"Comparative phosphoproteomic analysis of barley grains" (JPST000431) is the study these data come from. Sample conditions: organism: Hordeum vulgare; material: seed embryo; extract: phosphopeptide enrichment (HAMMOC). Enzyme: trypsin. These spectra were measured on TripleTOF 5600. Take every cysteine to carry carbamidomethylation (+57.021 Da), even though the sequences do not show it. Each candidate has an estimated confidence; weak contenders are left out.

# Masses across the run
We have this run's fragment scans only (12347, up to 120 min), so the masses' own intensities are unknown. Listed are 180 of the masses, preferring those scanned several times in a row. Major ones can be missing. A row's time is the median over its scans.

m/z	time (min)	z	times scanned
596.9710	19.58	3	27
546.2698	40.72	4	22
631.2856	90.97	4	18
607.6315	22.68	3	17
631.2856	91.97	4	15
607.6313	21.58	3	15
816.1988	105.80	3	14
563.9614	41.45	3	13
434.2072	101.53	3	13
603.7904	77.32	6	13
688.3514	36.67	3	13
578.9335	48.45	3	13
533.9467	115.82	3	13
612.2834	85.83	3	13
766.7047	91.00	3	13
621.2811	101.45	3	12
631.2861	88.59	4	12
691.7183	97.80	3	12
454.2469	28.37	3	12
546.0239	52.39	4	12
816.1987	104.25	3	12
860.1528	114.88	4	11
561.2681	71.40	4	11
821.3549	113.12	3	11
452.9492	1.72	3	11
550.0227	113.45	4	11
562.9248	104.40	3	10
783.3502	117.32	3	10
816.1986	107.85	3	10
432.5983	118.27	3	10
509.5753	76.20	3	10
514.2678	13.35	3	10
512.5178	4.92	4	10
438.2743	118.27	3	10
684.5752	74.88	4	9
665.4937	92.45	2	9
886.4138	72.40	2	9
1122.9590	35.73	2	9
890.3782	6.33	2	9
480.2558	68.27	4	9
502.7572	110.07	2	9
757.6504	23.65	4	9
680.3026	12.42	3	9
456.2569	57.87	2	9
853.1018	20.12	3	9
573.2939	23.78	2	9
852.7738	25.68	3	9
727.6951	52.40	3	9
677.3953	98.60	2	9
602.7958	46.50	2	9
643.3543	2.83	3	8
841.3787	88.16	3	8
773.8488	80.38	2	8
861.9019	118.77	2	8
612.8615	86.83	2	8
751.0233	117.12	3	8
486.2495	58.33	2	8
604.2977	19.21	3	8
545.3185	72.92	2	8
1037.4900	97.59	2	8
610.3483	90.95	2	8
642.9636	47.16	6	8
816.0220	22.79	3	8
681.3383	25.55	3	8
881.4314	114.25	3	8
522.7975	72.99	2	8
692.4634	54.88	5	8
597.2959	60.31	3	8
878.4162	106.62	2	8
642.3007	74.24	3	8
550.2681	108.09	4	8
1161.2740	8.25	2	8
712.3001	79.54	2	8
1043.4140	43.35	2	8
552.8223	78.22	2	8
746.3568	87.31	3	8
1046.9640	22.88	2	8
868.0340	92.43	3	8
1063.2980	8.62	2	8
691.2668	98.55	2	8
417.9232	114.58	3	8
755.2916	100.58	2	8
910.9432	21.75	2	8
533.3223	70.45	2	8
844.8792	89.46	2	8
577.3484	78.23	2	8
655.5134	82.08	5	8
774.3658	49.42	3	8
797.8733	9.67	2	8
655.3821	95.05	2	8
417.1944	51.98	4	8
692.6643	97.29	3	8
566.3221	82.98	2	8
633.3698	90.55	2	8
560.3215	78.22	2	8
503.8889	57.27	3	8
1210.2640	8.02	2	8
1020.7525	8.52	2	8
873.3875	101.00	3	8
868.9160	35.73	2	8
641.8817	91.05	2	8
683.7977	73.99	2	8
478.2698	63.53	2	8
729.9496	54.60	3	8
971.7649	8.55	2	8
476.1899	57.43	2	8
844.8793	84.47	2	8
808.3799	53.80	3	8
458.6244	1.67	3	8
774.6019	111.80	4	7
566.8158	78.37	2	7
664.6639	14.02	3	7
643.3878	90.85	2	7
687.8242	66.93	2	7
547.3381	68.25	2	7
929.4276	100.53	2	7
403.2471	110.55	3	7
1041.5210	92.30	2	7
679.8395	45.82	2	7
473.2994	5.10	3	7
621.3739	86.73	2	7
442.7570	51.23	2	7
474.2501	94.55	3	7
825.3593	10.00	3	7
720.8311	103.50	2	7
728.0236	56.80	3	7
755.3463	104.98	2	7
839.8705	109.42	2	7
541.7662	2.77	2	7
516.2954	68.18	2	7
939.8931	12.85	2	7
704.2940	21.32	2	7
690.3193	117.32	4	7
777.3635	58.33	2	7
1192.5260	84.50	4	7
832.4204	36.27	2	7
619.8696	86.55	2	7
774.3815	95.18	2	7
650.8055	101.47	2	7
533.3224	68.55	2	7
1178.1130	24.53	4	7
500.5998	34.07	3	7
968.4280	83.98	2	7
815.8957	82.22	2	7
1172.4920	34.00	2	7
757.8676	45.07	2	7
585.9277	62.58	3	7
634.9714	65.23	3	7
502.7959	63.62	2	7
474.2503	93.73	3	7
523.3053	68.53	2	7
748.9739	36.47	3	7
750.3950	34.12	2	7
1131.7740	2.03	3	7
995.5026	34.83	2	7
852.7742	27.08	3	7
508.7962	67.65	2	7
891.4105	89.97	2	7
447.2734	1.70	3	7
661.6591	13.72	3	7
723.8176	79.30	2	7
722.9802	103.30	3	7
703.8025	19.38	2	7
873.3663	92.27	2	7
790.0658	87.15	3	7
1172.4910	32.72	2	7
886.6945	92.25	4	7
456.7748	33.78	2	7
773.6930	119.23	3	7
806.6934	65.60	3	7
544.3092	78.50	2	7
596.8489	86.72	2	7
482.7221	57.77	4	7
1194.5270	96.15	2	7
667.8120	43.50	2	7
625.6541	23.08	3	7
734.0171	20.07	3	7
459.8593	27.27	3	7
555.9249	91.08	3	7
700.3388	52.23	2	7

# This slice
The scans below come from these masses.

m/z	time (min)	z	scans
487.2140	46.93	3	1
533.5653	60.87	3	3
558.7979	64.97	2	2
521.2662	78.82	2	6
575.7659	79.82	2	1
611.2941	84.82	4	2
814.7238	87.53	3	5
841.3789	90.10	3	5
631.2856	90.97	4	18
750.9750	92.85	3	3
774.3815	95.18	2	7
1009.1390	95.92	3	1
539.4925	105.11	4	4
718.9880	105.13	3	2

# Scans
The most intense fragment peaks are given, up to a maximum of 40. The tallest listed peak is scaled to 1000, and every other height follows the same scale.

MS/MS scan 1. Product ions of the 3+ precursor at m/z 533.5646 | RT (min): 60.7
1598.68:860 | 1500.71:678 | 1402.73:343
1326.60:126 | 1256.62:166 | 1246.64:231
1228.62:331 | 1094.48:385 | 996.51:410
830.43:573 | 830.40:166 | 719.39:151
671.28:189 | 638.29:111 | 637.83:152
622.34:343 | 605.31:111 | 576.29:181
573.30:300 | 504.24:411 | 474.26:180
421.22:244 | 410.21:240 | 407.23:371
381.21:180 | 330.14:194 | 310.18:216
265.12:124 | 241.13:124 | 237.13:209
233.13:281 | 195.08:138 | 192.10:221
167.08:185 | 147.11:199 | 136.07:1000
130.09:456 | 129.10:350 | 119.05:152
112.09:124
Fragment assignments: 147.11 = y1 +K; 310.18 = y2 +Y; 407.23 = y3 +P; 671.28 = y5 +PS[Phospho]; 265.12 = b2 +YT; 421.22 = b3 +R; 605.31 = b5 +PS; 381.21 = b6++ +R; 129.10 = y1-H2O; 130.09 = y1-NH3; 573.30 = y5-H3PO4; 830.43 = b7-H3PO4; 1094.48 = b9-H3PO4; 237.13 = a2; 1598.68 = parent; 112.09 = imm. R-NH3; 136.07 = imm. Y
Rank 1: YTRPSRS[Phospho]PS[Phospho]PYK
Estimated confidence: 0.99

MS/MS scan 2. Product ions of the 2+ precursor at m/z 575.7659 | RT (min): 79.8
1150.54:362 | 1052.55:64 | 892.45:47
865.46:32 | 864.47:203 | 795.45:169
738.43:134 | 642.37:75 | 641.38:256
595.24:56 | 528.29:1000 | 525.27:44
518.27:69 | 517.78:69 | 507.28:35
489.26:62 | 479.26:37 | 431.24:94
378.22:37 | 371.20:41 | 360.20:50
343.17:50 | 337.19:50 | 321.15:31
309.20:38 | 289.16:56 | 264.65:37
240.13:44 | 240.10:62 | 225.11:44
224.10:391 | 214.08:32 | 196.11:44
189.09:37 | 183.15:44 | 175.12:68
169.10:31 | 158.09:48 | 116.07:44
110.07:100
Fragment assignments: 175.12 = y1 +R; 289.16 = y3 +GG; 360.20 = y4 +A; 431.24 = y5 +A; 528.29 = y6 +P; 264.65 = y6++; 641.38 = y7 +L; 738.43 = y8 +P; 795.45 = y9 +G; 189.09 = b2 +TS; 158.09 = y1-NH3; 343.17 = y4-NH3; 864.47 = y10-H3PO4; 525.27 = b6-H3PO4; 1150.54 = parent; 169.10 = int PA
Rank 1: TSS[Phospho]GPLPAAGGR
Estimated confidence: 0.95

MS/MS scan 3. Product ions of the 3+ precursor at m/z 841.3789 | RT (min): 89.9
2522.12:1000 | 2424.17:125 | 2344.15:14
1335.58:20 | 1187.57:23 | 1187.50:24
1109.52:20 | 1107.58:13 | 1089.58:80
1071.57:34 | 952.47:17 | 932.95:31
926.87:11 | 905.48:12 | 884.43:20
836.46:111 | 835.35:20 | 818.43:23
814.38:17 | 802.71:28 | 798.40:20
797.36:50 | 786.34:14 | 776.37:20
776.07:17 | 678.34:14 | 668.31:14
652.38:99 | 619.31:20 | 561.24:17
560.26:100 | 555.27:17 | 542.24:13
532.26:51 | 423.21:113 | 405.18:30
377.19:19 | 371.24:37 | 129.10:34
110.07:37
Fragment assignments: 371.24 = y3 +PVR; 652.38 = y6 +PPS; 836.46 = y8 +PS; 814.38 = y16++; 423.21 = b4; 560.26 = b5 +H; 1335.58 = b13; 905.48 = y9-H3PO4; 1089.58 = y11-H3PO4; 884.43 = y18-H3PO4++; 932.95 = y19-H3PO4++; 405.18 = b4-H2O; 542.24 = b5-H2O; 797.36 = b8-H3PO4; 1109.52 = b12-H3PO4; 619.31 = b13-H3PO4++; 926.87 = b18-H2O++; 532.26 = a5; 2522.12 = parent; 110.07 = imm. H
Rank 1: [Acetyl]-AATHHPAS[Phospho]PTGGKPSS[Phospho]PSPPSPVR
Estimated confidence: 0.80
Other contenders: [Acetyl]-AATHHPAS[Phospho]PTGGKPS[Phospho]SPSPPSPVR, 0.05; anything else, 0.15
The site of the modification is ambiguous.

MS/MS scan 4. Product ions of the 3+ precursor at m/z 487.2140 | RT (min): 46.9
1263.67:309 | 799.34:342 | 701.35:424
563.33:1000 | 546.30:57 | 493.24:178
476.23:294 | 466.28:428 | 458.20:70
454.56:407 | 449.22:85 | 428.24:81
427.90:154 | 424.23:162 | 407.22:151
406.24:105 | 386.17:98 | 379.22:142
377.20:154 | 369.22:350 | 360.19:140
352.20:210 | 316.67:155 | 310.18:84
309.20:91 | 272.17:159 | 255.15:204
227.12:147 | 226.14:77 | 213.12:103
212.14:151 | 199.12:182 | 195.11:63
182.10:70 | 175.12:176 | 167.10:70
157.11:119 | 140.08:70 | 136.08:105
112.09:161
Fragment assignments: 175.12 = y1 +R; 272.17 = y2 +P; 369.22 = y3 +P; 466.28 = y4 +P; 563.33 = y5 +P; 157.11 = y1-H2O; 352.20 = y3-NH3; 546.30 = y5-NH3; 227.12 = b2-NH3; 476.23 = b4-H3PO4; 316.67 = b5-H3PO4++; 454.56 = parent-H3PO4+++; 195.11 = int PP; 112.09 = imm. R-NH3
Rank 1: RSYS[Phospho]RS[Phospho]PPPPR
Estimated confidence: 0.50
Other contenders: RS[Phospho]YSRS[Phospho]PPPPR, 0.45
The site of the modification is ambiguous.

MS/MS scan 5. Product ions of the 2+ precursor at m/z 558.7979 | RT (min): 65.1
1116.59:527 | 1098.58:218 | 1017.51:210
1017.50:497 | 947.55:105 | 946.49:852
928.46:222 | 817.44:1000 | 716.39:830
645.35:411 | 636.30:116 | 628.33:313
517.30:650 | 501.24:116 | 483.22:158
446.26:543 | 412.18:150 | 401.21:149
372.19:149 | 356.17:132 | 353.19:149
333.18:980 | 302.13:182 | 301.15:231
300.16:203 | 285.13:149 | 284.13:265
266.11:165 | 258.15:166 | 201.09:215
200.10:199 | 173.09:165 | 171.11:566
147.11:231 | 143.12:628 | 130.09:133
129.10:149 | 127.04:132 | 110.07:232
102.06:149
Fragment assignments: 147.11 = y1 +K; 333.18 = y3 +GE; 446.26 = y4 +I; 517.30 = y5 +A; 645.35 = y6 +Q; 716.39 = y7 +A; 817.44 = y8 +T; 946.49 = y9 +E; 1017.51 = y10 +A; 171.11 = b2 +VA; 300.16 = b3 +E; 401.21 = b4 +T; 130.09 = y1-NH3; 628.33 = y6-NH3; 928.46 = y9-H2O; 143.12 = a2; 1116.59 = parent; 173.09 = int TA; 372.19 = int TAQA
Rank 1: VAETAQAIGEK
Estimated confidence: 0.99

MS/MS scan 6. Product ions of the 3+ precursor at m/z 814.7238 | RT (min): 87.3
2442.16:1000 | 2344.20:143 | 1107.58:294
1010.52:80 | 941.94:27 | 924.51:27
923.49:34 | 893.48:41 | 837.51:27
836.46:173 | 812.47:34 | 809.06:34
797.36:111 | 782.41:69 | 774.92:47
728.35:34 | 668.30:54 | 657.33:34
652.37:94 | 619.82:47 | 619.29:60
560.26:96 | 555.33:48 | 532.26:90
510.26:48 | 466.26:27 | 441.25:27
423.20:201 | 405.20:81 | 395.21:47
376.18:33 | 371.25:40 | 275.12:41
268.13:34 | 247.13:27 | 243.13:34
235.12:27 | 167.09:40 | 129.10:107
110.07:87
Fragment assignments: 371.25 = y3 +PVR; 555.33 = y5 +PS; 652.37 = y6 +P; 836.46 = y8 +PS; 923.49 = y9 +S; 1010.52 = y10 +S; 1107.58 = y11 +P; 423.20 = b4; 560.26 = b5 +H; 728.35 = b7 +PA; 668.30 = b13++; 441.25 = y4-NH3; 268.13 = b3-H2O; 405.20 = b4-H2O; 797.36 = b8-H3PO4; 395.21 = a4; 532.26 = a5; 809.06 = parent-NH3+++; 2442.16 = parent; 235.12 = int HP; 247.13 = int HH-CO; 275.12 = int HH; 110.07 = imm. H
Rank 1: [Acetyl]-AATHHPAS[Phospho]PTGGKPSSPSPPSPVR
Estimated confidence: 0.85
Other contenders: [Acetyl]-AATHHPASPT[Phospho]GGKPSSPSPPSPVR, 0.05
The site of the modification is ambiguous.

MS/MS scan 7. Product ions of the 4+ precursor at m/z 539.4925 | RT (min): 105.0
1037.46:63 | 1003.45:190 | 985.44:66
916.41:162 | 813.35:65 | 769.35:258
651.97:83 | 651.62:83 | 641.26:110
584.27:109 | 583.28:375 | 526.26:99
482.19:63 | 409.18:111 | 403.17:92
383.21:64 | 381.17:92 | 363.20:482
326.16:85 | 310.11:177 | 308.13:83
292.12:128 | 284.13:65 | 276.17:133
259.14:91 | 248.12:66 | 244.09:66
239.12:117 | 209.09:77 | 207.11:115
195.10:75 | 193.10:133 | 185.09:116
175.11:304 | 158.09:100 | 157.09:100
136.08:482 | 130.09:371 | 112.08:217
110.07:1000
Fragment assignments: 276.17 = y2 +TR; 363.20 = y3 +S; 526.26 = y4 +Y; 583.28 = y5 +G; 769.35 = y7 +GE; 916.41 = y8 +F; 1003.45 = y9 +S; 651.62 = y18+++; 158.09 = y1-NH3; 259.14 = y2-NH3; 985.44 = y9-H2O; 813.35 = y15-H2O++; 185.09 = b2-H2O; 244.09 = int GEG; 310.11 = int HGD; 403.17 = int GDVM; 409.18 = int HGDV; 110.07 = imm. H; 136.08 = imm. Y
Rank 1: TTTAHGDVMTHSFGEGYSTR
Estimated confidence: 0.90

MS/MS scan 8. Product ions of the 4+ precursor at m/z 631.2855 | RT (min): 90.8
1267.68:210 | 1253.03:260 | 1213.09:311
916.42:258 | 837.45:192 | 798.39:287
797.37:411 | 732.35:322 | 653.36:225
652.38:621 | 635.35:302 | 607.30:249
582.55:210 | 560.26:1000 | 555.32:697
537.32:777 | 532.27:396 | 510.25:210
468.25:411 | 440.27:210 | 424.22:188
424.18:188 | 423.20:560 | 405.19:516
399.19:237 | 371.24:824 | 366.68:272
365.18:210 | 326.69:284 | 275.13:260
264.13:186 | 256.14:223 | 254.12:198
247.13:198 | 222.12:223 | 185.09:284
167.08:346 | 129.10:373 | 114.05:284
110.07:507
Against scan 6, the neutral mass is about 79.96 Da heavier. The peaks in common include scan 6's b4, b5, y3 and y6. Shifted by that mass: that scan's y8 to 916.42.
Fragment assignments: 371.24 = y3 +PVR; 555.32 = y5 +PS; 652.38 = y6 +P; 326.69 = y6++; 916.42 = y8 +PS[Phospho]; 185.09 = b2 +[Acetyl]-AA; 423.20 = b4 +TH; 560.26 = b5 +H; 537.32 = y5-H2O; 635.35 = y6-NH3; 167.08 = b2-H2O; 405.19 = b4-H2O; 797.37 = b8-H3PO4; 399.19 = b8-H3PO4++; 532.27 = a5; 275.13 = int HH; 110.07 = imm. H
Rank 1: [Acetyl]-AATHHPAS[Phospho]PTGGKPSSPS[Phospho]PPSPVR
Estimated confidence: 0.70
Other contenders: [Acetyl]-AATHHPAS[Phospho]PTGGKPSS[Phospho]PSPPSPVR, 0.05; anything else, 0.25
The site of the modification is ambiguous.

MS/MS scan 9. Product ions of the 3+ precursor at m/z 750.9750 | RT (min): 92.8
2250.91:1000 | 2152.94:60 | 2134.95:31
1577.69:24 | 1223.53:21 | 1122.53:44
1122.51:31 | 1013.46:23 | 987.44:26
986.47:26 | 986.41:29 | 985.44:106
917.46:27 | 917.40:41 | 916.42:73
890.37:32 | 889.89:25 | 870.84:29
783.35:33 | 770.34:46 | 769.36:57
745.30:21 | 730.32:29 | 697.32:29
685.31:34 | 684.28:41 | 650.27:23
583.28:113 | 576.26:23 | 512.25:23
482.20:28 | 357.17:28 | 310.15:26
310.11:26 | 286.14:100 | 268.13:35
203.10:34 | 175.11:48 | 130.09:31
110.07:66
Compared with scan 7, the neutral mass is about 95.96 Da heavier. Shared peaks include scan 7's y5, y7 and y8.
Fragment assignments: 583.28 = y5; 769.36 = y7 +GE; 916.42 = y8 +F; 203.10 = b2 +TT; 512.25 = b5 +TAH; 783.35 = b8 +GDV; 985.44 = y9-H3PO4; 1122.51 = y10-H3PO4; 1223.53 = y11-H3PO4; 889.89 = y16-H3PO4++; 286.14 = b3-H2O; 357.17 = b4-H2O; 1013.46 = b10-H2O; 175.11 = a2; 745.30 = parent-NH3+++; 2250.91 = parent; 310.11 = int HGD; 110.07 = imm. H
Rank 1: TTTAHGDVM[Oxidation]THS[Phospho]FGEGYSTR
Estimated confidence: 0.95

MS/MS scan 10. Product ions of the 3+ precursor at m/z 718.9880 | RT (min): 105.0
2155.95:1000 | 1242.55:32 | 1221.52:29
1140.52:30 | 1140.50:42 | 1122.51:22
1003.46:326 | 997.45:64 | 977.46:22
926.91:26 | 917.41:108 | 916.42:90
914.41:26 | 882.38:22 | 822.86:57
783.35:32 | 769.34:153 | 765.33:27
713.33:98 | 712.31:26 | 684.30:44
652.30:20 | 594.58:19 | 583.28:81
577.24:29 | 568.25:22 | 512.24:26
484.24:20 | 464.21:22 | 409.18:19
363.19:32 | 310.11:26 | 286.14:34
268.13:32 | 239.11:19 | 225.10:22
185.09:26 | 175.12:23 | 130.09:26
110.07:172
The same neutral mass as scan 7, at another charge and at about the same time. The peaks in common include scan 7's y3, y5, y7, y8 and y9.
Fragment assignments: 175.12 = y1 +R; 363.19 = y3 +ST; 583.28 = y5 +GY; 712.31 = y6 +E; 769.34 = y7 +G; 916.42 = y8 +F; 1003.46 = y9 +S; 1140.50 = y10 +H; 512.24 = b5; 684.30 = b7 +GD; 783.35 = b8 +V; 914.41 = b9 +M; 1122.51 = y10-H2O; 882.38 = y16-NH3++; 917.41 = y17-H2O++; 185.09 = b2-H2O; 286.14 = b3-H2O; 997.45 = b10-H2O; 1221.52 = b12-H2O; 713.33 = b14-H2O++; 225.10 = int HS; 239.11 = int TH; 310.11 = int HGD; 409.18 = int HGDV; 110.07 = imm. H
Rank 1: TTTAHGDVMTHSFGEGYSTR
Estimated confidence: 0.99

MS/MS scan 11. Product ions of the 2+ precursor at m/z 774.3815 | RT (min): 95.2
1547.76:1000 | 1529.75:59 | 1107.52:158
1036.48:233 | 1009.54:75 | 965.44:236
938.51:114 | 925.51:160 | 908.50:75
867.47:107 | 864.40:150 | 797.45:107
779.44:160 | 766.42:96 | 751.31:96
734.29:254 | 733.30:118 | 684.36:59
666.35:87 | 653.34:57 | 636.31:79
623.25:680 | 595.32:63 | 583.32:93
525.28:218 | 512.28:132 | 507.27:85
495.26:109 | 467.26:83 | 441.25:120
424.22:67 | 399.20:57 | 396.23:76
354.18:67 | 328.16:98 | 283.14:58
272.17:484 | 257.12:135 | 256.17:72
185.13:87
Fragment assignments: 272.17 = y2 +PR; 623.25 = y5 +PSS[Phospho]; 751.31 = y6 +Q; 864.40 = y7 +I; 965.44 = y8 +T; 1036.48 = y9 +A; 1107.52 = y10 +A; 185.13 = b2 +LA; 256.17 = b3 +A; 441.25 = b5 +GQ; 512.28 = b6 +A; 583.32 = b7 +A; 684.36 = b8 +T; 797.45 = b9 +I; 925.51 = b10 +Q; 525.28 = y5-H3PO4; 653.34 = y6-H3PO4; 733.30 = y6-H2O; 734.29 = y6-NH3; 766.42 = y7-H3PO4; 867.47 = y8-H3PO4; 938.51 = y9-H3PO4; 1009.54 = y10-H3PO4; 424.22 = b5-NH3; 495.26 = b6-NH3; 666.35 = b8-H2O; 779.44 = b9-H2O; 1547.76 = parent; 257.12 = int AGQ; 328.16 = int AAGQ
Rank 1: LAAGQAATIQPSS[Phospho]PR
Estimated confidence: 0.95

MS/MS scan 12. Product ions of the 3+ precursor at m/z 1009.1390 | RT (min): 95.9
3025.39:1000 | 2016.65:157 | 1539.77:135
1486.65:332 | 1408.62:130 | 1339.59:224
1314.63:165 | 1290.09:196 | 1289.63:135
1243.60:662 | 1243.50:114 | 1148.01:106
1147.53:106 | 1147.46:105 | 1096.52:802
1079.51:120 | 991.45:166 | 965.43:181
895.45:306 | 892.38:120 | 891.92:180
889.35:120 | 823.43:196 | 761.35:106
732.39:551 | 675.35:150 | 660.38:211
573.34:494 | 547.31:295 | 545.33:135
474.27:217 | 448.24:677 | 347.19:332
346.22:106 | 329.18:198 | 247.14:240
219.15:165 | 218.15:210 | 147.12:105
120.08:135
Fragment assignments: 347.19 = y3 +EAK; 448.24 = y4 +T; 547.31 = y5 +V; 675.35 = y6 +Q; 732.39 = y7 +G; 895.45 = y8 +Y; 1243.60 = y11 +FSN; 1314.63 = y12 +A; 965.43 = y18++; 247.14 = b2 +VF; 346.22 = b3 +V; 573.34 = b6 +GGI; 660.38 = b7 +S; 823.43 = b8 +Y; 1096.52 = b11 +GTD; 1339.59 = b13 +DQ; 329.18 = y3-H2O; 1079.51 = y10-NH3; 1408.62 = b14-H2O
Rank 1: VFVGGISYGTDDQSLGDAFSNYGQVTEAK
Estimated confidence: 0.99

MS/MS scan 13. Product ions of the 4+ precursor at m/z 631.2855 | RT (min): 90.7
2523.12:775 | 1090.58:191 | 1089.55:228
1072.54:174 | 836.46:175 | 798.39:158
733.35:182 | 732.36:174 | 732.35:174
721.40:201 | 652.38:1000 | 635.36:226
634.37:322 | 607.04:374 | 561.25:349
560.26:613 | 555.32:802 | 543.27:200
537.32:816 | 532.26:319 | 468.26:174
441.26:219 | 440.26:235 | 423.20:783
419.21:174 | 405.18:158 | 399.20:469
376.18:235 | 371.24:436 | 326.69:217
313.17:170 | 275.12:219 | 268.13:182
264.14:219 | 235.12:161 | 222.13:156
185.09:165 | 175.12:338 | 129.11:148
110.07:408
Against scan 6, the neutral mass is about 79.96 Da heavier. The peaks in common include that scan's b4, b5, y3, y5, y6 and y8.
Fragment assignments: 371.24 = y3 +PVR; 555.32 = y5 +PS; 652.38 = y6 +P; 326.69 = y6++; 836.46 = y8 +PS; 543.27 = y16+++; 185.09 = b2 +[Acetyl]-AA; 423.20 = b4 +TH; 560.26 = b5 +H; 440.26 = y4-H2O; 537.32 = y5-H2O; 634.37 = y6-H2O; 635.36 = y6-NH3; 721.40 = y7-H2O; 1089.55 = y11-H3PO4; 268.13 = b3-H2O; 405.18 = b4-H2O; 399.20 = b8-H3PO4++; 110.07 = imm. H
Rank 1: [Acetyl]-AATHHPAS[Phospho]PTGGKPSS[Phospho]PSPPSPVR
Estimated confidence: 0.50
Other contenders: [Acetyl]-AATHHPAS[Phospho]PTGGKPS[Phospho]SPSPPSPVR, 0.20; [Acetyl]-AATHHPAS[Phospho]PTGGKPSSPS[Phospho]PPSPVR, 0.10; anything else, 0.20
The site of the modification is ambiguous.

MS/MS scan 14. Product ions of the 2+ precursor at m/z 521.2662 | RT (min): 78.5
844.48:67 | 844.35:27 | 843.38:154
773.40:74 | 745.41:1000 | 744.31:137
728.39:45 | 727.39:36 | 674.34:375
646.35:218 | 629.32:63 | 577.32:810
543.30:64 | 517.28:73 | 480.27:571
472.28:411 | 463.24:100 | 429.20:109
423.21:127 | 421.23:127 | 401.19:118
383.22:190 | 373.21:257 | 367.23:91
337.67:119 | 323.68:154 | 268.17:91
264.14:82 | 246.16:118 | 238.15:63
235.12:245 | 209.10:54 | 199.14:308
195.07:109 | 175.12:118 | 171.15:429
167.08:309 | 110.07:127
Fragment assignments: 175.12 = y1 +R; 246.16 = y2 +A; 383.22 = y3 +H; 480.27 = y4 +P; 577.32 = y5 +P; 744.31 = y6 +S[Phospho]; 843.38 = y7 +V; 199.14 = b2 +VV; 463.24 = y4-NH3; 646.35 = y6-H3PO4; 323.68 = y6-H3PO4++; 745.41 = y7-H3PO4; 373.21 = y7-H3PO4++; 844.48 = y8-H3PO4; 367.23 = b4-H3PO4; 171.15 = a2; 472.28 = parent-H3PO4++; 209.10 = int HA; 110.07 = imm. H
Rank 1: VVVS[Phospho]PPHAR
Estimated confidence: 0.99

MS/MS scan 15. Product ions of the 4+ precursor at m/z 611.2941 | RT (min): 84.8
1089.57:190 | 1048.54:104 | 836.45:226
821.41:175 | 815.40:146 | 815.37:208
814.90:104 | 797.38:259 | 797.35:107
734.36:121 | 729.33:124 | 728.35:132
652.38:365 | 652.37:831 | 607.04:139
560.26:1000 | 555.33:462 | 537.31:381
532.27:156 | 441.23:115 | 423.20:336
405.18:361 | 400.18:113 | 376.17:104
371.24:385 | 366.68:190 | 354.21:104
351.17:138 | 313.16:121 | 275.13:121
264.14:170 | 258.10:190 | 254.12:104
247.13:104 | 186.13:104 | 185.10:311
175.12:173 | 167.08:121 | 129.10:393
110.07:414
Fragment assignments: 175.12 = y1 +R; 371.24 = y3 +PV; 186.13 = y3++; 555.33 = y5 +PS; 652.38 = y6 +P; 836.45 = y8 +PS; 423.20 = b4; 560.26 = b5 +H; 728.35 = b7 +PA; 815.37 = b8 +S; 354.21 = y3-NH3; 537.31 = y5-H2O; 1089.57 = y11-H3PO4; 167.08 = b2-H2O; 405.18 = b4-H2O; 797.38 = b8-H2O; 607.04 = parent-NH3++++; 110.07 = imm. H
Rank 1: [Acetyl]-AATHHPASPTGGKPSS[Phospho]PSPPSPVR
Estimated confidence: 0.50
Other contenders: [Acetyl]-AATHHPASPTGGKPS[Phospho]SPSPPSPVR, 0.20; [Acetyl]-AATHHPASPTGGKPSSPS[Phospho]PPSPVR, 0.10; [Acetyl]-AATHHPAS[Phospho]PTGGKPSSPSPPSPVR, 0.10; anything else, 0.10
The site of the modification is ambiguous.

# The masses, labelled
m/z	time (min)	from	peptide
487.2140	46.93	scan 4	RSYS[Phospho]RS[Phospho]PPPPR (site uncertain)
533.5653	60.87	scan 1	YTRPSRS[Phospho]PS[Phospho]PYK
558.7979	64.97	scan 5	VAETAQAIGEK
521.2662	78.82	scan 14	VVVS[Phospho]PPHAR
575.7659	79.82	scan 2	TSS[Phospho]GPLPAAGGR
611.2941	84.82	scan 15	[Acetyl]-AATHHPASPTGGKPSS[Phospho]PSPPSPVR (site uncertain)
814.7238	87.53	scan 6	[Acetyl]-AATHHPAS[Phospho]PTGGKPSSPSPPSPVR (site uncertain)
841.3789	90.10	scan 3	[Acetyl]-AATHHPAS[Phospho]PTGGKPSS[Phospho]PSPPSPVR (site uncertain)
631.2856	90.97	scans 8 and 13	[Acetyl]-AATHHPAS[Phospho]PTGGKPSSPS[Phospho]PPSPVR (uncertain)
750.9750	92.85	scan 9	TTTAHGDVM[Oxidation]THS[Phospho]FGEGYSTR
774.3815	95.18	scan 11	LAAGQAATIQPSS[Phospho]PR
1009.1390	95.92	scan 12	VFVGGISYGTDDQSLGDAFSNYGQVTEAK
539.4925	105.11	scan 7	TTTAHGDVMTHSFGEGYSTR
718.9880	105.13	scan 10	TTTAHGDVMTHSFGEGYSTR